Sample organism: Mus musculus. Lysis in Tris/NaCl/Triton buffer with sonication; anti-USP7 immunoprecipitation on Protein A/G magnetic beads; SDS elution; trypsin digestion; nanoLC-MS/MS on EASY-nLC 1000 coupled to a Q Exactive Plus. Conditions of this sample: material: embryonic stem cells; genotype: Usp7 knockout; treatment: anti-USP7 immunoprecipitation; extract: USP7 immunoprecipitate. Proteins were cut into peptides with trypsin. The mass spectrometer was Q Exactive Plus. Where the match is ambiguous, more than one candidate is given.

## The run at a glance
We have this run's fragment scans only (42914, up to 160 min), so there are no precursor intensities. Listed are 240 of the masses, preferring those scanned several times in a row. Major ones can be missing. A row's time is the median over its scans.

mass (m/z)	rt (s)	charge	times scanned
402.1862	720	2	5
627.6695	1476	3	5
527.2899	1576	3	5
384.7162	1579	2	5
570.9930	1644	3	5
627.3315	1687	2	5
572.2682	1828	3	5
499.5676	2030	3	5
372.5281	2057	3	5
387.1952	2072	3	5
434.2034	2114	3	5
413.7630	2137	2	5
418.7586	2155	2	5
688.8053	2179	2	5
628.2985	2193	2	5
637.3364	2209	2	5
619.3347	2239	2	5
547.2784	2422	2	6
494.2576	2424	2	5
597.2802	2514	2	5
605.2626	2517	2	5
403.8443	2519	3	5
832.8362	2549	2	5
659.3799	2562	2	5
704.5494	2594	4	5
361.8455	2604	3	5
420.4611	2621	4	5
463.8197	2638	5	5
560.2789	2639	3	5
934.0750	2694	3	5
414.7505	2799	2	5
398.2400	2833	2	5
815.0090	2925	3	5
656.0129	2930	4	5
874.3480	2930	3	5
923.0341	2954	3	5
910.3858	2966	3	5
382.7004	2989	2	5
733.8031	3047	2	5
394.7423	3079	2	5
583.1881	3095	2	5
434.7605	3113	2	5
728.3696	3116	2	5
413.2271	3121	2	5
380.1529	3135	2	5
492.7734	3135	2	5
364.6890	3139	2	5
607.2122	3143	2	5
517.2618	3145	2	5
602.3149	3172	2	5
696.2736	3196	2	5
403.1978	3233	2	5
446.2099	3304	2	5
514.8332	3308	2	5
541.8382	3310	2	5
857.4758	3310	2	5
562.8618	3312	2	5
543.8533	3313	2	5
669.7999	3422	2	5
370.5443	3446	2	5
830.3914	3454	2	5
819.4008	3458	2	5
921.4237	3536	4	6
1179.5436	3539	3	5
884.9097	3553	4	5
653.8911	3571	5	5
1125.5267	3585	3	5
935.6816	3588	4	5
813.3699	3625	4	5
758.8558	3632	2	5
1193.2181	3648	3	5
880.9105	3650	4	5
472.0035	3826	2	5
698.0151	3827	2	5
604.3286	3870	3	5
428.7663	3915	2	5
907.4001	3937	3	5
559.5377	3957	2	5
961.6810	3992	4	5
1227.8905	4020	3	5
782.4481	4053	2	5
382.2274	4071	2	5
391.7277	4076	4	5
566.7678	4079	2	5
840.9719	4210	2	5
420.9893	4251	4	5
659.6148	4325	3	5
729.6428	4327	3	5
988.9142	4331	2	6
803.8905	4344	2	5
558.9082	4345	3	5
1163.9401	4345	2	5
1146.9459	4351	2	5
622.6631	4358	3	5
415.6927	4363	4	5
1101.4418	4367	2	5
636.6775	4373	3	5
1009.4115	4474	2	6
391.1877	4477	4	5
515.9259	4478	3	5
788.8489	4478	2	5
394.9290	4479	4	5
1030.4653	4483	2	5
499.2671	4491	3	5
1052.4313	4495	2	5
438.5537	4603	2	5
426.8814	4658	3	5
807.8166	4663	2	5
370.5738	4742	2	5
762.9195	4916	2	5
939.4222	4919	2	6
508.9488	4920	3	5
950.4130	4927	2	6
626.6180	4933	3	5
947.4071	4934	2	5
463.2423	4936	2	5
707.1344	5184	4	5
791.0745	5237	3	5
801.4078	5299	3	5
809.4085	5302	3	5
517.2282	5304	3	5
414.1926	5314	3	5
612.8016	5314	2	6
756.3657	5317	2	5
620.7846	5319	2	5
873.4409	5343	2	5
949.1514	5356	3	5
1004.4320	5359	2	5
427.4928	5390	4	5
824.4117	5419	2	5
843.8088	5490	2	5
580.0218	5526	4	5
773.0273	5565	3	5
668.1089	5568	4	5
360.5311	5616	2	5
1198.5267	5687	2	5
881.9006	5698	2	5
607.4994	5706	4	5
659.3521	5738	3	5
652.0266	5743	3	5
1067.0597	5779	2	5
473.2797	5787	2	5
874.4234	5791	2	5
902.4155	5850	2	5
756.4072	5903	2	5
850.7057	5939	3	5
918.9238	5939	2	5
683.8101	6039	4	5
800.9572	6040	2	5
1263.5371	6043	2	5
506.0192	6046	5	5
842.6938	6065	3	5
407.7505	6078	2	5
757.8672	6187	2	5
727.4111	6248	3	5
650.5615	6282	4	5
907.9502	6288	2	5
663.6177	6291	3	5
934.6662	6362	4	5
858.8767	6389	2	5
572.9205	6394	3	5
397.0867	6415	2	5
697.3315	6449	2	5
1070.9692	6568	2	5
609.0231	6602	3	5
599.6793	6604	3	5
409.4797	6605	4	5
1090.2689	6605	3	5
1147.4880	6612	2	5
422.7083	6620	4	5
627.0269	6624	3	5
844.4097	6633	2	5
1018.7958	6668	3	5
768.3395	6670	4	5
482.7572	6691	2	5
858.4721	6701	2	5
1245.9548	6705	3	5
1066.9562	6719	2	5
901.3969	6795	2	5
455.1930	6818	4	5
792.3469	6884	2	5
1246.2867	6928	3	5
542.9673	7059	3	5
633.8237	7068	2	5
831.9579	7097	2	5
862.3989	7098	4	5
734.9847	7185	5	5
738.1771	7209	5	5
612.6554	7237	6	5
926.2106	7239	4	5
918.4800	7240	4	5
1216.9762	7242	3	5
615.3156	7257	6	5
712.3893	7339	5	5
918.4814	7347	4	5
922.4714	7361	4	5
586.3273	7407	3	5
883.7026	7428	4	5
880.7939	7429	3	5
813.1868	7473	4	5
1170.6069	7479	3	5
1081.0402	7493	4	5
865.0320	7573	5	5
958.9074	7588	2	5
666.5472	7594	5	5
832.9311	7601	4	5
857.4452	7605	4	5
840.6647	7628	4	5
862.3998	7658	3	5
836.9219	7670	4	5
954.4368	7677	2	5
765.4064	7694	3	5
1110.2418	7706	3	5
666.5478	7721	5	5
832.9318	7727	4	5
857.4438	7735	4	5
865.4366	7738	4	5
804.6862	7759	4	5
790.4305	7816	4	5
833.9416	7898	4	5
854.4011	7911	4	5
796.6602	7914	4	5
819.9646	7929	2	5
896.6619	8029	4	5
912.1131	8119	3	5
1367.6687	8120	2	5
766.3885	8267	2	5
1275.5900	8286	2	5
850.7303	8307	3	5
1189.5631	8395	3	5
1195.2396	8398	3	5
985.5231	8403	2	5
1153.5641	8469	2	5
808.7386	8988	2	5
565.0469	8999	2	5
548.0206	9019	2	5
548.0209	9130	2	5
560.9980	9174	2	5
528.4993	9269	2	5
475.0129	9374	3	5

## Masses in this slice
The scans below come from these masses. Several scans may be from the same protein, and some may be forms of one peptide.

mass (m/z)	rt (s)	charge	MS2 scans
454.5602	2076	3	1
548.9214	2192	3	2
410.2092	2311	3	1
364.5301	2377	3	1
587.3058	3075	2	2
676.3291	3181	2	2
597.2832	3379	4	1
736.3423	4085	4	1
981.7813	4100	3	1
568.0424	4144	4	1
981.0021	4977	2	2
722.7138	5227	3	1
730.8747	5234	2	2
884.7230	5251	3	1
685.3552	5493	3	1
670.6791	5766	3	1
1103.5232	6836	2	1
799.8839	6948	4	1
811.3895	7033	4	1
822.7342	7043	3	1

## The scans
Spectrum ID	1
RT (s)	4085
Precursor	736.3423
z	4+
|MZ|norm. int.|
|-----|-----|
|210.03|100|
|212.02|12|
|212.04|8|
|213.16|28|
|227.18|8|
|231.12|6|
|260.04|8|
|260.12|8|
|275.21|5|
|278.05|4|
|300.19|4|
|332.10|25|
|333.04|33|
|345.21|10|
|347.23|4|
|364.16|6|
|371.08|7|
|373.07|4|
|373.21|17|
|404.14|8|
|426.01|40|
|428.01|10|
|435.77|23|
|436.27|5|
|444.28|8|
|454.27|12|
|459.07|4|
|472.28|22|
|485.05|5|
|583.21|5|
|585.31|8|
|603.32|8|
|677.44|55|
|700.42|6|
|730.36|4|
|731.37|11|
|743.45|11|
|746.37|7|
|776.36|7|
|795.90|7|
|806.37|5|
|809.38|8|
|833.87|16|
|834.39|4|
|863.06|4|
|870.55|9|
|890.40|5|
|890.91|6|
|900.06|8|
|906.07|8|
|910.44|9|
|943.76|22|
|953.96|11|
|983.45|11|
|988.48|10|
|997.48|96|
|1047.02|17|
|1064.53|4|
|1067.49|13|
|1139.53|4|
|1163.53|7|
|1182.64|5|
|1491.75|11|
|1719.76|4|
Identified fragments:
y26+++: 943.76
y14++: 833.87
y19++: 1067.49
y17++: 983.45
y25+++: 906.07
b8: 809.38
b2: 227.18
y13++: 776.36
b12: 1163.53
y15++: 890.40
y9: 1064.53
y3: 347.23
y21++: 1139.53
y24+++: 863.06
Likeliest peptide: ILEGDHGSPAGEIDDEDKDKDETETVK (0.90)
Likely interfering peptide: IVSSNDVGHDEYSTQSLVKK/3 at m/z 736.04, with b2 213.16, y2 275.21, b3 300.19, y10 1182.64, y13 1491.75, b16 1719.76

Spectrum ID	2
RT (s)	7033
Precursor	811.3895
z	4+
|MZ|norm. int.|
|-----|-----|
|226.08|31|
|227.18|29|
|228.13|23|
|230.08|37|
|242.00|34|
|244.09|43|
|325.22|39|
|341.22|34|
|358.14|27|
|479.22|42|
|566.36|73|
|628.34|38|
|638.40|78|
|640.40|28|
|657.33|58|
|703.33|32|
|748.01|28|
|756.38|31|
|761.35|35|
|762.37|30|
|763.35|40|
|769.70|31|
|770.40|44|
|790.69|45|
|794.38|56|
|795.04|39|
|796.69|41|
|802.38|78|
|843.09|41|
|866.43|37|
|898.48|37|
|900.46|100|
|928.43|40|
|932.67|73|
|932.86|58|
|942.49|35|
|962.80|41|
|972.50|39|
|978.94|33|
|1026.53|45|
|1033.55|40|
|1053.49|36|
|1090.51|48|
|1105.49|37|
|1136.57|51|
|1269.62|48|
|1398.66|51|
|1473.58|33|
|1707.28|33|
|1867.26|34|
Identified fragments:
y6: 657.33
y19++: 1136.57
y12: 1398.66
y11: 1269.62
y9: 1026.53
y7: 770.40
internal PVK: 325.22
b2: 230.08
y8: 898.48
internal LNI: 341.22
b17-NH3++: 978.94
y13++: 756.38
b3: 358.14
Likeliest peptide: NDQDSSPVKPC[+57.0215]YLNILENEQQLNSATHK (0.90)

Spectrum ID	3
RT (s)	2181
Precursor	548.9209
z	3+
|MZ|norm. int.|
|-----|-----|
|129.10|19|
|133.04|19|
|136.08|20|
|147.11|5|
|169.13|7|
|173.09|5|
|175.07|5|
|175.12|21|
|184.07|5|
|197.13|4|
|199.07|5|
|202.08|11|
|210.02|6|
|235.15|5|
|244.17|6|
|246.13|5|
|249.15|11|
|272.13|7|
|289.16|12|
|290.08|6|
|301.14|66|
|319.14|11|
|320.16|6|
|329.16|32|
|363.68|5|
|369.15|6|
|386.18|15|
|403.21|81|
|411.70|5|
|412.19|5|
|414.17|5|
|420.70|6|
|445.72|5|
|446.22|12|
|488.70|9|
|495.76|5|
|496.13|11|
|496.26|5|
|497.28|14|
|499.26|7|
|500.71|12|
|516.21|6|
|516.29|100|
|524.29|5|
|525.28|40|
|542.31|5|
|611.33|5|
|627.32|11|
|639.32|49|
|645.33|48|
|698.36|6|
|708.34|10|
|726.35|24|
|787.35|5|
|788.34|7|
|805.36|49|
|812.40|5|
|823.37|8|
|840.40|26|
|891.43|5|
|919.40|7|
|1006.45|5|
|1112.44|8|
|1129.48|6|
Identified fragments:
y4: 516.29
y3: 403.21
b6: 639.32
y6: 805.36
y5: 645.33
b5: 525.28
b3: 329.16
b8: 840.40
b7: 726.35
y1: 175.12
immonium C(cam): 133.04
y3-NH3: 386.18
a5: 497.28
y2: 289.16
b9++: 500.71
y5-H2O: 627.32
internal NS: 202.08
b7-H2O: 708.34
b10-NH3: 1112.44
b8-NH3: 823.37
y2-NH3: 272.13
y4-NH3: 499.26
y7: 919.40
y6-NH3: 788.34
internal PV-CO: 169.13
b6++: 320.16
b8++: 420.70
a7: 698.36
b10: 1129.48
internal C[+57.0215]E: 290.08
b8-H2O++: 411.70
internal NS-H2O: 184.07
a6: 611.33
y6-H2O: 787.35
b8-NH3++: 412.19
a8: 812.40
b7++: 363.68
y8: 1006.45
internal PV: 197.13
Likeliest peptide: DGRPVNSNC[+57.0215]EINNR (0.99)

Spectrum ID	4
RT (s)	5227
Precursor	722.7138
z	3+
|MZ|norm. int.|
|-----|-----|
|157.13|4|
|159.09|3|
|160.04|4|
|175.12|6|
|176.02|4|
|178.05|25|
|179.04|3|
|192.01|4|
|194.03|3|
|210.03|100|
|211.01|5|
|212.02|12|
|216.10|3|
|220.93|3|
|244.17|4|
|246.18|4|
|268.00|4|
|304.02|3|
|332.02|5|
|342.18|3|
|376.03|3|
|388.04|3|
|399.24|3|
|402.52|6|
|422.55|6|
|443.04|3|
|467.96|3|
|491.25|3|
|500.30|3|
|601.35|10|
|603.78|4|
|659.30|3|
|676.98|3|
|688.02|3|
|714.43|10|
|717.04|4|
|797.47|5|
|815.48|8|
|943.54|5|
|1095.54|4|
Identified fragments:
b5: 601.35
b6: 714.43
b7: 815.48
b7-H2O: 797.47
b8: 943.54
y2: 246.18
y10-NH3++: 603.78
y9: 1095.54
prec-NH3+++: 717.04
b7-H2O++: 399.24
b4: 500.30
y8++: 491.25
Likeliest peptide: RMVLTLTQQNDESKEFVK (0.90)

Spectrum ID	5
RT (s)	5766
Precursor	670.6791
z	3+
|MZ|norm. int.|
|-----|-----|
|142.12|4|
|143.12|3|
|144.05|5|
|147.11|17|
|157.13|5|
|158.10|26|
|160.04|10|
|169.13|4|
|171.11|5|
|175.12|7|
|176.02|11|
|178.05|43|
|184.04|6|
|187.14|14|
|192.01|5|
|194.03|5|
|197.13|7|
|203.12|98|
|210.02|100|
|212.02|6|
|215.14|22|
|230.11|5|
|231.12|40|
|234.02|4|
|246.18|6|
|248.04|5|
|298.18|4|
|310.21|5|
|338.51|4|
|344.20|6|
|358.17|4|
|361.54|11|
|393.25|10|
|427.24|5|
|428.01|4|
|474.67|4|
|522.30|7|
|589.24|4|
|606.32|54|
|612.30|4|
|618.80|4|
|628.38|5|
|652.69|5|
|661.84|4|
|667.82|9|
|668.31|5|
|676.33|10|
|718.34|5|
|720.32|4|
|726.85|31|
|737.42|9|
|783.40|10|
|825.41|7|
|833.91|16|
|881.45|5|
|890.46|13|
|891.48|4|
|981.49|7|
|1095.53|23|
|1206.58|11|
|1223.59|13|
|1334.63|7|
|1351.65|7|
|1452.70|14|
Against scan 4, the neutral mass is about 156.10 Da lighter. Shared peaks include that scan's y2 and y9. Moved by the same mass: scan 4's b4 to 344.20 (b3 here).
Identified fragments:
a2: 203.12
b2: 231.12
y12++: 726.85
y9: 1095.53
internal LT: 215.14
y1: 147.11
y14++: 833.91
internal LT-CO: 187.14
y12: 1452.70
y10: 1223.59
y15++: 890.46
y10-NH3: 1206.58
y11++: 676.33
y13++: 783.40
y3: 393.25
y11-NH3++: 667.82
y6: 737.42
y14-NH3++: 825.41
y4: 522.30
y3++: 197.13
y11: 1351.65
y11-NH3: 1334.63
y8: 981.49
y2: 246.18
b3: 344.20
y15-H2O++: 881.45
internal TQ: 230.11
y12-NH3++: 718.34
b4-H2O: 427.24
internal TQQ: 358.17
y10++: 612.30
Likeliest peptide: MVLTLTQQNDESKEFVK (0.99)

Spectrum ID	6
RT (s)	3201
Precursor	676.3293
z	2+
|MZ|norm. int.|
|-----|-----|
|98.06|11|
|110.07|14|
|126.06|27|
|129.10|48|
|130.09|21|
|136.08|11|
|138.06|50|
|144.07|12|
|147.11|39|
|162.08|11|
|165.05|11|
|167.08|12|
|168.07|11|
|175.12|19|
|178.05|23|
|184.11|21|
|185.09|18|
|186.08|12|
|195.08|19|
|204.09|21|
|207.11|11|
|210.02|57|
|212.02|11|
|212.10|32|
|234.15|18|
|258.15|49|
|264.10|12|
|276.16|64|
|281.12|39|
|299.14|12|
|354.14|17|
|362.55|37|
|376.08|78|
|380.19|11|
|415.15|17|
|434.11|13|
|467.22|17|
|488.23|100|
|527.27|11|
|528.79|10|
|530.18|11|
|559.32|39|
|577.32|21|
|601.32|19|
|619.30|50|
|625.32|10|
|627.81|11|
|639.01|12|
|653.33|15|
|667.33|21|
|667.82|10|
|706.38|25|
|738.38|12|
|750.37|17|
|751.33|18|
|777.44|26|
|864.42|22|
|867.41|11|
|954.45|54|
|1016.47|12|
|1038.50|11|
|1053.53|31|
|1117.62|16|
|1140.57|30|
Identified fragments:
y4: 488.23
y2: 276.16
y8: 954.45
y11++: 619.30
y2-H2O: 258.15
y1-H2O: 129.10
b3-H2O: 281.12
y1: 147.11
b2: 212.10
y9: 1053.53
y10: 1140.57
b8: 864.42
y1-NH3: 130.09
a2: 184.11
prec-H2O++: 667.33
y5: 601.32
b2-NH3: 195.08
internal PS: 185.09
b7: 751.33
internal SEH: 354.14
b5-H2O: 467.22
immonium H: 110.07
y6: 738.38
internal PS-H2O: 167.08
b3: 299.14
b4-H2O: 380.19
y7: 867.41
y9++: 527.27
prec-NH3++: 667.82
Likeliest peptide: NPSVSEHLPDEK (0.99)

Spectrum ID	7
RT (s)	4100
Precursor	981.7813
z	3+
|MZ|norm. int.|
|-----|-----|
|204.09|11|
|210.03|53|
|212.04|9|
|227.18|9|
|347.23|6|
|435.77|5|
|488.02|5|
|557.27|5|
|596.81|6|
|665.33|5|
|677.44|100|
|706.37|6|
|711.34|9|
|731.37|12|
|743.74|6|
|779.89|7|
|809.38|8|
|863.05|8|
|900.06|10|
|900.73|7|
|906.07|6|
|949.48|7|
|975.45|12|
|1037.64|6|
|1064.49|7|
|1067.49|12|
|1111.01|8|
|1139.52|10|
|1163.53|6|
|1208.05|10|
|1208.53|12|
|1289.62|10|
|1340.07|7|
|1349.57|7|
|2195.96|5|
Identified fragments:
prec-H2O+++: 975.45
y19++: 1067.49
y21++: 1139.52
y11-H2O: 1289.62
y22++: 1208.05
b2: 227.18
y20++: 1111.01
b8: 809.38
y24+++: 863.05
y25-H2O++: 1349.57
b25-H2O++: 1340.07
y8: 949.48
b12: 1163.53
y6: 706.37
y10++: 596.81
y25+++: 906.07
y3: 347.23
b6: 665.33
Likeliest peptide: ILEGDHGSPAGEIDDEDKDKDETETVK with an M+1 precursor (0.90)

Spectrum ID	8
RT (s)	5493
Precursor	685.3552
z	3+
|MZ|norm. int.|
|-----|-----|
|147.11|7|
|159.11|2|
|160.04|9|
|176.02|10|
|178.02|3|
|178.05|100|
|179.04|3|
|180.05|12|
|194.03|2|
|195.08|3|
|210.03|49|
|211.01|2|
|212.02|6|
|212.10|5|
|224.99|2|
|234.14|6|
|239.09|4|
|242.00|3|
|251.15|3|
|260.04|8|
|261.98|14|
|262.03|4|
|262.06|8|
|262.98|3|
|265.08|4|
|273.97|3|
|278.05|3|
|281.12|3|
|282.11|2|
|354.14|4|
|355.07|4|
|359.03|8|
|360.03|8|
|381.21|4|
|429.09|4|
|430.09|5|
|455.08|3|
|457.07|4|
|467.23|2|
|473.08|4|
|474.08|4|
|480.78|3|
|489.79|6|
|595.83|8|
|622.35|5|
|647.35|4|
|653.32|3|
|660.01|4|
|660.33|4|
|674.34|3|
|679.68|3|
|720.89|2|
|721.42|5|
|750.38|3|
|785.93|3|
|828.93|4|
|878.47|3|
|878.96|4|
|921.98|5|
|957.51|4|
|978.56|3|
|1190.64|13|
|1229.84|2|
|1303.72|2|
Against scan 6, this peptide measures about 702.40 Da heavier. The peaks in common include scan 6's b2 and y1. Shifted by that mass, divided by the ion's charge: scan 6's y2 to 978.56 (y8 here), y4 to 1190.64 (y10 here), y5 to 1303.72 (y11 here), y9++ to 878.47 (y15++ here).
Identified fragments:
y10: 1190.64
y10++: 595.83
y1: 147.11
y2: 234.14
y8++: 489.79
y16++: 921.98
y6: 721.42
b2: 212.10
y5: 622.35
internal SEH: 354.14
y14++: 828.93
y3: 381.21
y15++: 878.47
b3-H2O: 281.12
y8: 978.56
b2-NH3: 195.08
prec-NH3+++: 679.68
y8-H2O++: 480.78
y12++: 720.89
b5-H2O: 467.23
y11: 1303.72
b3-NH3: 282.11
Likeliest peptide: NPSVSEHLPDEKVQLFSK (0.99)

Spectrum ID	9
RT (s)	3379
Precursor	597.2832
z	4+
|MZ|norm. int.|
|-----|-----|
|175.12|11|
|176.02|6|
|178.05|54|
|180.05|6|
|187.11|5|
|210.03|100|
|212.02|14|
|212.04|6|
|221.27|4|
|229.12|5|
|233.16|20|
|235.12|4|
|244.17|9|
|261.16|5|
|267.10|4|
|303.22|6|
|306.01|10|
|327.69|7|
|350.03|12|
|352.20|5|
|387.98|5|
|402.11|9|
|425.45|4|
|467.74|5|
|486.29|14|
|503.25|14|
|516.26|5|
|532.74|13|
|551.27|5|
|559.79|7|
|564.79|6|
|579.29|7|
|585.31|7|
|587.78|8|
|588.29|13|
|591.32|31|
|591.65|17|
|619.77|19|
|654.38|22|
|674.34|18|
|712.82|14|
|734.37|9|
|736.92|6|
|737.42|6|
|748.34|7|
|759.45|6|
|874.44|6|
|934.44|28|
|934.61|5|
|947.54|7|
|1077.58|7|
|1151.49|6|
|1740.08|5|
Identified fragments:
y10++: 619.77
y5: 674.34
y12++: 712.82
y8++: 532.74
y1: 175.12
y13++: 748.34
b8-NH3: 874.44
y9: 1151.49
b10-H2O++: 516.26
Likeliest peptide: VKNIGYESASVSSTC[+57.0215]EPC[+57.0215]KNR (0.90)

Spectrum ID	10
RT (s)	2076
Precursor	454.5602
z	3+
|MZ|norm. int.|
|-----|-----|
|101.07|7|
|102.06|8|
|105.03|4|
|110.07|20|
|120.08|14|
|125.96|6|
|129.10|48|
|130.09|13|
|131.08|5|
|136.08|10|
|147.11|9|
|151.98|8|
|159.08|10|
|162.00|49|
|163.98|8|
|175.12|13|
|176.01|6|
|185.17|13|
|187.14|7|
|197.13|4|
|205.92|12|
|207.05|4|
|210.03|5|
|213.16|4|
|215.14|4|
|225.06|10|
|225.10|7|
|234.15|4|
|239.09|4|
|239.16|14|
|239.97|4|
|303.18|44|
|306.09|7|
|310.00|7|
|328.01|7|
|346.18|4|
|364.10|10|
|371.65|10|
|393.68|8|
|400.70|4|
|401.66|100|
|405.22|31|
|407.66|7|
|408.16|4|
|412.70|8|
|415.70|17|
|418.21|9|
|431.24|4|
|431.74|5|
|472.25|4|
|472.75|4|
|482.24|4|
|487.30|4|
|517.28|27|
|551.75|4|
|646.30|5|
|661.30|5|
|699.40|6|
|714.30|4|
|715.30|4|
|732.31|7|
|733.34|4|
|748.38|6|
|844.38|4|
Identified fragments:
y2: 303.18
y4: 517.28
y1: 175.12
b2: 159.08
y3: 418.21
immonium E: 102.06
b7: 732.31
immonium Q: 101.07
a2: 131.08
b7-H2O: 714.30
b7-NH3: 715.30
Likeliest peptide: ASDKENSIVDQR (0.99)

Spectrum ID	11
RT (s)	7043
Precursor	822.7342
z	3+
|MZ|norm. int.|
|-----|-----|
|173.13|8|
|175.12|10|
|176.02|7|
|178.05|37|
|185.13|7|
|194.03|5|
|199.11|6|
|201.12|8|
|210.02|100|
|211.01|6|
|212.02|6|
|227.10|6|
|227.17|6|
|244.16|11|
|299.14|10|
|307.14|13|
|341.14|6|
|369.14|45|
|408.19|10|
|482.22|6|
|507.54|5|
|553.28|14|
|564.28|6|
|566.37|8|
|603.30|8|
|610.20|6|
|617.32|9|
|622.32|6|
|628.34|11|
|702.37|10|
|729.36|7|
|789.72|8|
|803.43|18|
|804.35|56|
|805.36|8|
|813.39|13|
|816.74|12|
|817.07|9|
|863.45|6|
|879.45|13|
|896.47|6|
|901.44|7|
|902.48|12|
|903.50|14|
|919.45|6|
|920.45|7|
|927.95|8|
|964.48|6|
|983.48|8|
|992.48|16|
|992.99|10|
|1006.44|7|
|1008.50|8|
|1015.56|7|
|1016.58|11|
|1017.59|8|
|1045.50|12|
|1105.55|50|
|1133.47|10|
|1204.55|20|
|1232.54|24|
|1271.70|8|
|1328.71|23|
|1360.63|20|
Identified fragments:
y18-NH3++: 1045.50
a3: 244.16
y1: 175.12
y15++: 901.44
b2: 185.13
y8: 920.45
Likeliest peptide: IASSMSSTFFSRRSSQDSLNTR with an M+1 precursor (0.25) or SHFQKYQVSEISIYDSTNYR with an M+1 precursor (0.10)

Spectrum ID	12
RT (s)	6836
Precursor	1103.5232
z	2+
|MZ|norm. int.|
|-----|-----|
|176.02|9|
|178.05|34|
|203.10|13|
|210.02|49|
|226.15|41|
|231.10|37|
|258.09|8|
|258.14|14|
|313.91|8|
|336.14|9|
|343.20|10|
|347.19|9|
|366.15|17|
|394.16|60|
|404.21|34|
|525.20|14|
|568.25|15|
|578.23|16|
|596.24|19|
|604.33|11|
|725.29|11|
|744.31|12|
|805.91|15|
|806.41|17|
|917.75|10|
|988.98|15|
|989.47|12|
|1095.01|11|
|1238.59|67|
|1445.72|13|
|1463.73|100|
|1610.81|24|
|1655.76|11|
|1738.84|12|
Identified fragments:
y14: 1463.73
y12: 1238.59
b3: 394.16
internal PK: 226.15
b2: 231.10
y4: 404.21
y15: 1610.81
b5: 596.24
internal YMA: 366.15
y15++ M+1: 806.41
b5-H2O: 578.23
a5: 568.25
y15++: 805.91
b4: 525.20
y2-H2O: 258.14
a2: 203.10
y14-H2O: 1445.72
b6-H2O: 725.29
y6: 604.33
prec-NH3++: 1095.01
y3: 347.19
Likeliest peptide: TEYMAFPKPFESSSSLGAEK (0.90)

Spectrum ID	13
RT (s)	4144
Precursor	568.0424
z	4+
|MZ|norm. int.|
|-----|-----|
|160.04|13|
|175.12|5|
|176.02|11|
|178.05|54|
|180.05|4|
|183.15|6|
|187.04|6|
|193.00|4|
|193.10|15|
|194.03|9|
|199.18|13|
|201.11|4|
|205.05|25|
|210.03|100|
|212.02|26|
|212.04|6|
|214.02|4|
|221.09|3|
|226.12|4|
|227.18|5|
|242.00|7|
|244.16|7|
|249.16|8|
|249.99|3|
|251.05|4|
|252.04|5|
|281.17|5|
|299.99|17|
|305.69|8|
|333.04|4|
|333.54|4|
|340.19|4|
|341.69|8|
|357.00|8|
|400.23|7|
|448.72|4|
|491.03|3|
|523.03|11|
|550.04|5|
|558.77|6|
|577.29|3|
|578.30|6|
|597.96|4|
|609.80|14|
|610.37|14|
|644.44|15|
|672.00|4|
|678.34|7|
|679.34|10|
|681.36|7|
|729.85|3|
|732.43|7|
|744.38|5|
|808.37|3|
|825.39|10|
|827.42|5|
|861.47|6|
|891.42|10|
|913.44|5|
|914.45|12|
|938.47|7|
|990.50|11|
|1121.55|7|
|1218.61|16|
Identified fragments:
y10: 1218.61
y10++: 609.80
a2: 199.18
y8: 990.50
y9: 1121.55
y6: 732.43
y7: 861.47
b2: 227.18
Likeliest peptide: ILARDPQQEPMEETENLKK (0.90)

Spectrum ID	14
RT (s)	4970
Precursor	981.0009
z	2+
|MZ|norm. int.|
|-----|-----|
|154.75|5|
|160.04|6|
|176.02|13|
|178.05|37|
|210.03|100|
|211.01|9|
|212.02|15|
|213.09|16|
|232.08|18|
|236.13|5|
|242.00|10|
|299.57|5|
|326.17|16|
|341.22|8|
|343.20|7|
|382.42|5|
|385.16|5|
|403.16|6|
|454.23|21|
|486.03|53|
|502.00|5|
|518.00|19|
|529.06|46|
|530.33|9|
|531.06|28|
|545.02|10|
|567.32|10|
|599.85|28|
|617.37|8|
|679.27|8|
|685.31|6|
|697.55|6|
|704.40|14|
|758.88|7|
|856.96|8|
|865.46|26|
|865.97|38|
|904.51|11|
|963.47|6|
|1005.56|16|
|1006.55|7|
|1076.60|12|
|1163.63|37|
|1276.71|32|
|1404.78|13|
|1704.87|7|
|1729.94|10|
Identified fragments:
y17++ M+1: 865.97
y12: 1163.63
y13: 1276.71
y17++: 865.46
internal PDLQ: 454.23
b2: 232.08
internal PDL: 326.17
y10: 1005.56
y7: 704.40
y14: 1404.78
y11: 1076.60
y9: 904.51
internal PDLQL: 567.32
y17: 1729.94
y5: 530.33
y17-NH3++: 856.96
y6: 617.37
b6: 685.31
Likeliest peptide: AC[+57.0215]PDLQLSATSISSGPTKK (0.99)

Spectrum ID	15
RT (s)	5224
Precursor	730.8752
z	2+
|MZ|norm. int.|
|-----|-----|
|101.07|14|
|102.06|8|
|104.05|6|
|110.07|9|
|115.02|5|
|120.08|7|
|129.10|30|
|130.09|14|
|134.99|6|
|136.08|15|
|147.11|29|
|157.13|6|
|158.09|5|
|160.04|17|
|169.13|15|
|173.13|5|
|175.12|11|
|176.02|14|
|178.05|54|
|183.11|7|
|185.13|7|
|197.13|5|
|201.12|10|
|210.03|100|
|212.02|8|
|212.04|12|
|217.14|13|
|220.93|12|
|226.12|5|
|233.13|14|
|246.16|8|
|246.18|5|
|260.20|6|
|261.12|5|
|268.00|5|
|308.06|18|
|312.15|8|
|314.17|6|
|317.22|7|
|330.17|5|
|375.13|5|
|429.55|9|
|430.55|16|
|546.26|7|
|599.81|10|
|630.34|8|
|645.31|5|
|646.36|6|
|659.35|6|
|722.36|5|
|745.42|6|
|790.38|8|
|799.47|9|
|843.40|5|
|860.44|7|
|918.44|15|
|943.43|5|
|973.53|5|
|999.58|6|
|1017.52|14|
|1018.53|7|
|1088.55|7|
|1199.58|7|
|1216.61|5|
Identified fragments:
y1-H2O: 129.10
y1: 147.11
y1-NH3: 130.09
immonium Q: 101.07
a2: 217.14
y11-H2O++: 599.81
y8: 860.44
y3: 317.22
y10: 1088.55
y11-NH3: 1199.58
immonium M: 104.05
y7: 745.42
y9: 973.53
y2: 246.18
prec-NH3++: 722.36
y11: 1216.61
Likeliest peptide: LMQDLDNNSIAVK (0.99)

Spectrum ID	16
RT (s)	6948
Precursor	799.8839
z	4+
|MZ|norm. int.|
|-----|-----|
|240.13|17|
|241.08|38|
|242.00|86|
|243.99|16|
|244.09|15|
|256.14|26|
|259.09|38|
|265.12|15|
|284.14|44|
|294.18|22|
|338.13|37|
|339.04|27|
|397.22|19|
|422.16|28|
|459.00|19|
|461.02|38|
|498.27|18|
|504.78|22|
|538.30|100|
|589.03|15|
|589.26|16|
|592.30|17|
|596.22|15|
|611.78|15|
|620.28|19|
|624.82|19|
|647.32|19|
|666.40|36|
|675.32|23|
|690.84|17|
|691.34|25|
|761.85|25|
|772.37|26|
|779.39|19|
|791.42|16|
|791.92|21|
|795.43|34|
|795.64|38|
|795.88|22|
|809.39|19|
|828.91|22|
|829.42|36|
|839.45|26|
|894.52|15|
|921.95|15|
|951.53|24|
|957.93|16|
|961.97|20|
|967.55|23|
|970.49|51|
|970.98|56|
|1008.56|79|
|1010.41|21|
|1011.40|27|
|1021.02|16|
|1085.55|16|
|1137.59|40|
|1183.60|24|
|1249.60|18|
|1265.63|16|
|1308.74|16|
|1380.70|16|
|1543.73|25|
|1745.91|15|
Identified fragments:
y4: 538.30
y9: 1008.56
y16++: 970.49
internal PW: 284.14
y10: 1137.59
prec-NH3++++: 795.64
internal EE-H2O: 241.08
internal EE: 259.09
b3-NH3: 338.13
y14++ M+1: 829.42
y5: 666.40
y6: 795.43
b9-NH3: 1011.40
internal PW-CO: 256.14
y13++: 772.37
y12++ M+1: 691.34
y13: 1543.73
b13-H2O++: 761.85
y20-H2O++: 1183.60
y8: 951.53
internal PWLYD: 675.32
y14++: 828.91
y9++: 504.78
y2: 294.18
prec-NH3++++ M+1: 795.88
b9-H2O: 1010.41
y16-NH3++: 961.97
y11-NH3++: 624.82
internal PWL: 397.22
b11-H2O++: 620.28
y16+++: 647.32
internal TPWL: 498.27
y12++: 690.84
y12: 1380.70
y11: 1265.63
b16-NH3++: 957.93
y17++: 1021.02
y7: 894.52
b5-NH3: 596.22
internal EN: 244.09
y15++: 921.95
Likeliest peptide: QPEEEAENTKTPWLYDQEGGVEKPFFK (0.99)

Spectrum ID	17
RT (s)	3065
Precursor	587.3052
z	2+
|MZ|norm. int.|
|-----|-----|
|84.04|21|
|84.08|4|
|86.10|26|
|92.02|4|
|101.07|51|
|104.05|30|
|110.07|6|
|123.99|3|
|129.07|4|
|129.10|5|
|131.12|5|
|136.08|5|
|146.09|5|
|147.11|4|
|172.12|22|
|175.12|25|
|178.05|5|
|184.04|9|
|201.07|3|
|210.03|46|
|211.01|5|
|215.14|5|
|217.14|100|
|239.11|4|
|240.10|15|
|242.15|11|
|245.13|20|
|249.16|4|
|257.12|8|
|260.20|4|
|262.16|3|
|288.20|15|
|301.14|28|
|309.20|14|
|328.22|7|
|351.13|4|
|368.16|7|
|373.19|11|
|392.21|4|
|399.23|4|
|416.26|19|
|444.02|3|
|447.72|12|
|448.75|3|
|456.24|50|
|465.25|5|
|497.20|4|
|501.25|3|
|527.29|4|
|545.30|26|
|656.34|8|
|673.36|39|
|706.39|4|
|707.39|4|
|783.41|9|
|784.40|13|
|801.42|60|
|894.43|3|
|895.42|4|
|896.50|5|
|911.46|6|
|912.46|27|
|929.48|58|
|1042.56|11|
Identified fragments:
a2: 217.14
y6: 801.42
y7: 929.48
immonium Q: 101.07
y7-H2O++: 456.24
y5: 673.36
immonium M: 104.05
y7-NH3: 912.46
y4: 545.30
immonium L/I: 86.10
y1: 175.12
immonium E-H2O: 84.04
b2: 245.13
y3: 416.26
y2: 288.20
y6-NH3: 784.40
internal LQ: 242.15
b3: 373.19
y8: 1042.56
y6-H2O: 783.41
internal QQ: 257.12
y5-NH3: 656.34
y7-H2O: 911.46
y7++: 465.25
y6-H2O++: 392.21
y3-NH3: 399.23
y4-H2O: 527.29
b4: 501.25
Likeliest peptide: MLQQQEQLR (0.99)

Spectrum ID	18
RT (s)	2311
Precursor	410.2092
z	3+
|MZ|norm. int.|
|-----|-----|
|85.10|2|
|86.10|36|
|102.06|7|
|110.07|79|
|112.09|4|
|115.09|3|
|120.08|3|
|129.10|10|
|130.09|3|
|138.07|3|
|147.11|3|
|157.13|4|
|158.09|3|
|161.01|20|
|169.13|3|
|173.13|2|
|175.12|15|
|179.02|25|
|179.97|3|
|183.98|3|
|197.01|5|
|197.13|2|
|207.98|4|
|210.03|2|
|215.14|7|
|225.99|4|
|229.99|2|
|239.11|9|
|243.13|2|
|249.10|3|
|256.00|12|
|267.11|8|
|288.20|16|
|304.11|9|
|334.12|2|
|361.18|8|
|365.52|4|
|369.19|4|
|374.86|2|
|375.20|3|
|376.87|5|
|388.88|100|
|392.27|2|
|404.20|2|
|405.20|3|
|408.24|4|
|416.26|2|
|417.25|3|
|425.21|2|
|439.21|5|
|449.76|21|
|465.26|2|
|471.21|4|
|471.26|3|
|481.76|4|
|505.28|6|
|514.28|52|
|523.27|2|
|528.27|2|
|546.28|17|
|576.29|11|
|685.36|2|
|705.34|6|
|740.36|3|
Identified fragments:
prec-CH4SO+++: 388.88
immonium H: 110.07
immonium L/I: 86.10
y7-CH4SO++: 449.76
y4: 546.28
y2: 288.20
y1: 175.12
a2: 239.11
b2: 267.11
immonium E: 102.06
y7++: 481.76
y6++: 408.24
b7++: 471.21
immonium R-NH3: 112.09
y3: 417.25
y1-NH3: 158.09
b2-H2O: 249.10
y4-H2O: 528.27
prec-H2O+++: 404.20
y5-NH3: 685.36
Likeliest peptide: HEM[+15.9949]LREELR (0.99)

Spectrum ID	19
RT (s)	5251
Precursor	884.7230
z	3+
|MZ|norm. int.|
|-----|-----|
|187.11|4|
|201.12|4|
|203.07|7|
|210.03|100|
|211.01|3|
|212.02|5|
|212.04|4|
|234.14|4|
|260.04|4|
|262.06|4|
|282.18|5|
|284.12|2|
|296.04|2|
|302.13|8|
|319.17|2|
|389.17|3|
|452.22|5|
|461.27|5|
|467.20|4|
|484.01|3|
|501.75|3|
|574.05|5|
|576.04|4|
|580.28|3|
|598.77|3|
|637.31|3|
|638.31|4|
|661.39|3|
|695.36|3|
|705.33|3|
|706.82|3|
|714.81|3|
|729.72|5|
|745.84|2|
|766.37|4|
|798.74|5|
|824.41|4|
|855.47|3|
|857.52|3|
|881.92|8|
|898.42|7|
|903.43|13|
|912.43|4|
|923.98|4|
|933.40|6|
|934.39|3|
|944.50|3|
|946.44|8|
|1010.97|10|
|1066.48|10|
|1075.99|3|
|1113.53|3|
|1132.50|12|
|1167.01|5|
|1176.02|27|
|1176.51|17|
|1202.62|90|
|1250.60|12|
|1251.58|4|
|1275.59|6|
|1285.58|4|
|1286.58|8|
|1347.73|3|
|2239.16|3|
Identified fragments:
y20++: 1176.02
y19++: 1132.50
y17++: 1010.97
y18-NH3++: 1066.48
y16++: 946.44
y15++: 881.92
b3: 302.13
b2: 203.07
y4: 461.27
y20-H2O++: 1167.01
y2: 234.14
y14++: 824.41
y6: 661.39
b4: 389.17
y12++: 695.36
y8: 857.52
b3-H2O: 284.12
Likeliest peptide: SDVSDQEEDEESERC[+57.0215]PVSINLSK (0.99)

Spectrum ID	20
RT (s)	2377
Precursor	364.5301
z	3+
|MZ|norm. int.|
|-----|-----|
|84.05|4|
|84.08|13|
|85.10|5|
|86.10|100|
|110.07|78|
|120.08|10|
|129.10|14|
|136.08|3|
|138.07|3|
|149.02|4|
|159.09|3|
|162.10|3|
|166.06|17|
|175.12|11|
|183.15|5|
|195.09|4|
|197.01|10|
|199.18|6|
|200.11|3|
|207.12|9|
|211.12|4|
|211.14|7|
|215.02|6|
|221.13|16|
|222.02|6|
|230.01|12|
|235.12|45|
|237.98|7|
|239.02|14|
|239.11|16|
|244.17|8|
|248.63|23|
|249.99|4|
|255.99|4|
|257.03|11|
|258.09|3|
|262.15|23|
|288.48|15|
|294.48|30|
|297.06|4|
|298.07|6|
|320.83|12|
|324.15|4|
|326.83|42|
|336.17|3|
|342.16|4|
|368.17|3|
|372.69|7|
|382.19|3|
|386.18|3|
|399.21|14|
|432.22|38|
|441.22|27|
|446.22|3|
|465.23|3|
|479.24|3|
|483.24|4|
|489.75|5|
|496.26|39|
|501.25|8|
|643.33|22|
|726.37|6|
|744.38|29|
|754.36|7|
Identified fragments:
immonium L/I: 86.10
immonium H: 110.07
internal PH: 235.12
y8+++: 326.83
y4: 496.26
y7-H2O++: 432.22
y7+++: 294.48
y6: 744.38
y7++: 441.22
y2: 262.15
y4++: 248.63
y5: 643.33
internal HT: 239.11
y3: 399.21
y1: 175.12
immonium F: 120.08
internal PH-CO: 207.12
y6++: 372.69
b2: 211.14
y6-H2O: 726.37
a2: 183.15
y8++: 489.75
internal PHTF: 483.24
internal HT-CO: 211.12
y3++: 200.11
y4-NH3: 479.24
internal PHT: 336.17
y3-NH3: 382.19
internal HTF: 386.18
internal HTF-H2O: 368.17
Likeliest peptide: IPHTFPHSR (0.99)

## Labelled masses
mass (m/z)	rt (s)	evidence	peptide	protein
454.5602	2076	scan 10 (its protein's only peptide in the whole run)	ASDKENSIVDQR	Rbm44 (rests on one peptide)
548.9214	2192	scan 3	DGRPVNSNC[+57.0215]EINNR	Pcm1
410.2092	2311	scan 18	HEM[+15.9949]LREELR	Pcm1
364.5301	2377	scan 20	IPHTFPHSR	Pcm1
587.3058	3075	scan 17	MLQQQEQLR	Pcm1
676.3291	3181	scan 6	NPSVSEHLPDEK	Pcm1
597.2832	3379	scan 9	VKNIGYESASVSSTC[+57.0215]EPC[+57.0215]KNR	Pcm1
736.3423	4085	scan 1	ILEGDHGSPAGEIDDEDKDKDETETVK	Pcm1
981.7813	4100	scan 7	ILEGDHGSPAGEIDDEDKDKDETETVK with an M+1 precursor	Pcm1
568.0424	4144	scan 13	ILARDPQQEPMEETENLKK	Pcm1
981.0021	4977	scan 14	AC[+57.0215]PDLQLSATSISSGPTKK	Pcm1
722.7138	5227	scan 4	RMVLTLTQQNDESKEFVK	Pcm1
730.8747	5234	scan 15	LMQDLDNNSIAVK	Pcm1
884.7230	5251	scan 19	SDVSDQEEDEESERC[+57.0215]PVSINLSK	Pcm1
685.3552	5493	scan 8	NPSVSEHLPDEKVQLFSK	Pcm1
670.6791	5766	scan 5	MVLTLTQQNDESKEFVK	Pcm1
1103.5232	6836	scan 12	TEYMAFPKPFESSSSLGAEK	Pcm1
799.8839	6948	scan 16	QPEEEAENTKTPWLYDQEGGVEKPFFK	Pcm1
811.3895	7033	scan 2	NDQDSSPVKPC[+57.0215]YLNILENEQQLNSATHK	Pcm1
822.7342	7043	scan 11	IASSMSSTFFSRRSSQDSLNTR with an M+1 precursor (only a guess)	-

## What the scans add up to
- Scans 1, 2, 3, 4, 5, 6, 7, 8, 9, 12, 13, 14, 15, 16, 17, 18, 19 and 20: 17 peptides of Pericentriolar material 1 protein (Pcm1, Q9R0L6). These scans cover residues 79-87, 260-278, 286-294, 382-399, 579-592, 767-785, 827-835, 1171-1190, 1196-1222, 1308-1328, 1624-1641, 1687-1699, 1722-1748, 1766-1788 and 1863-1890 of its 2025 residues.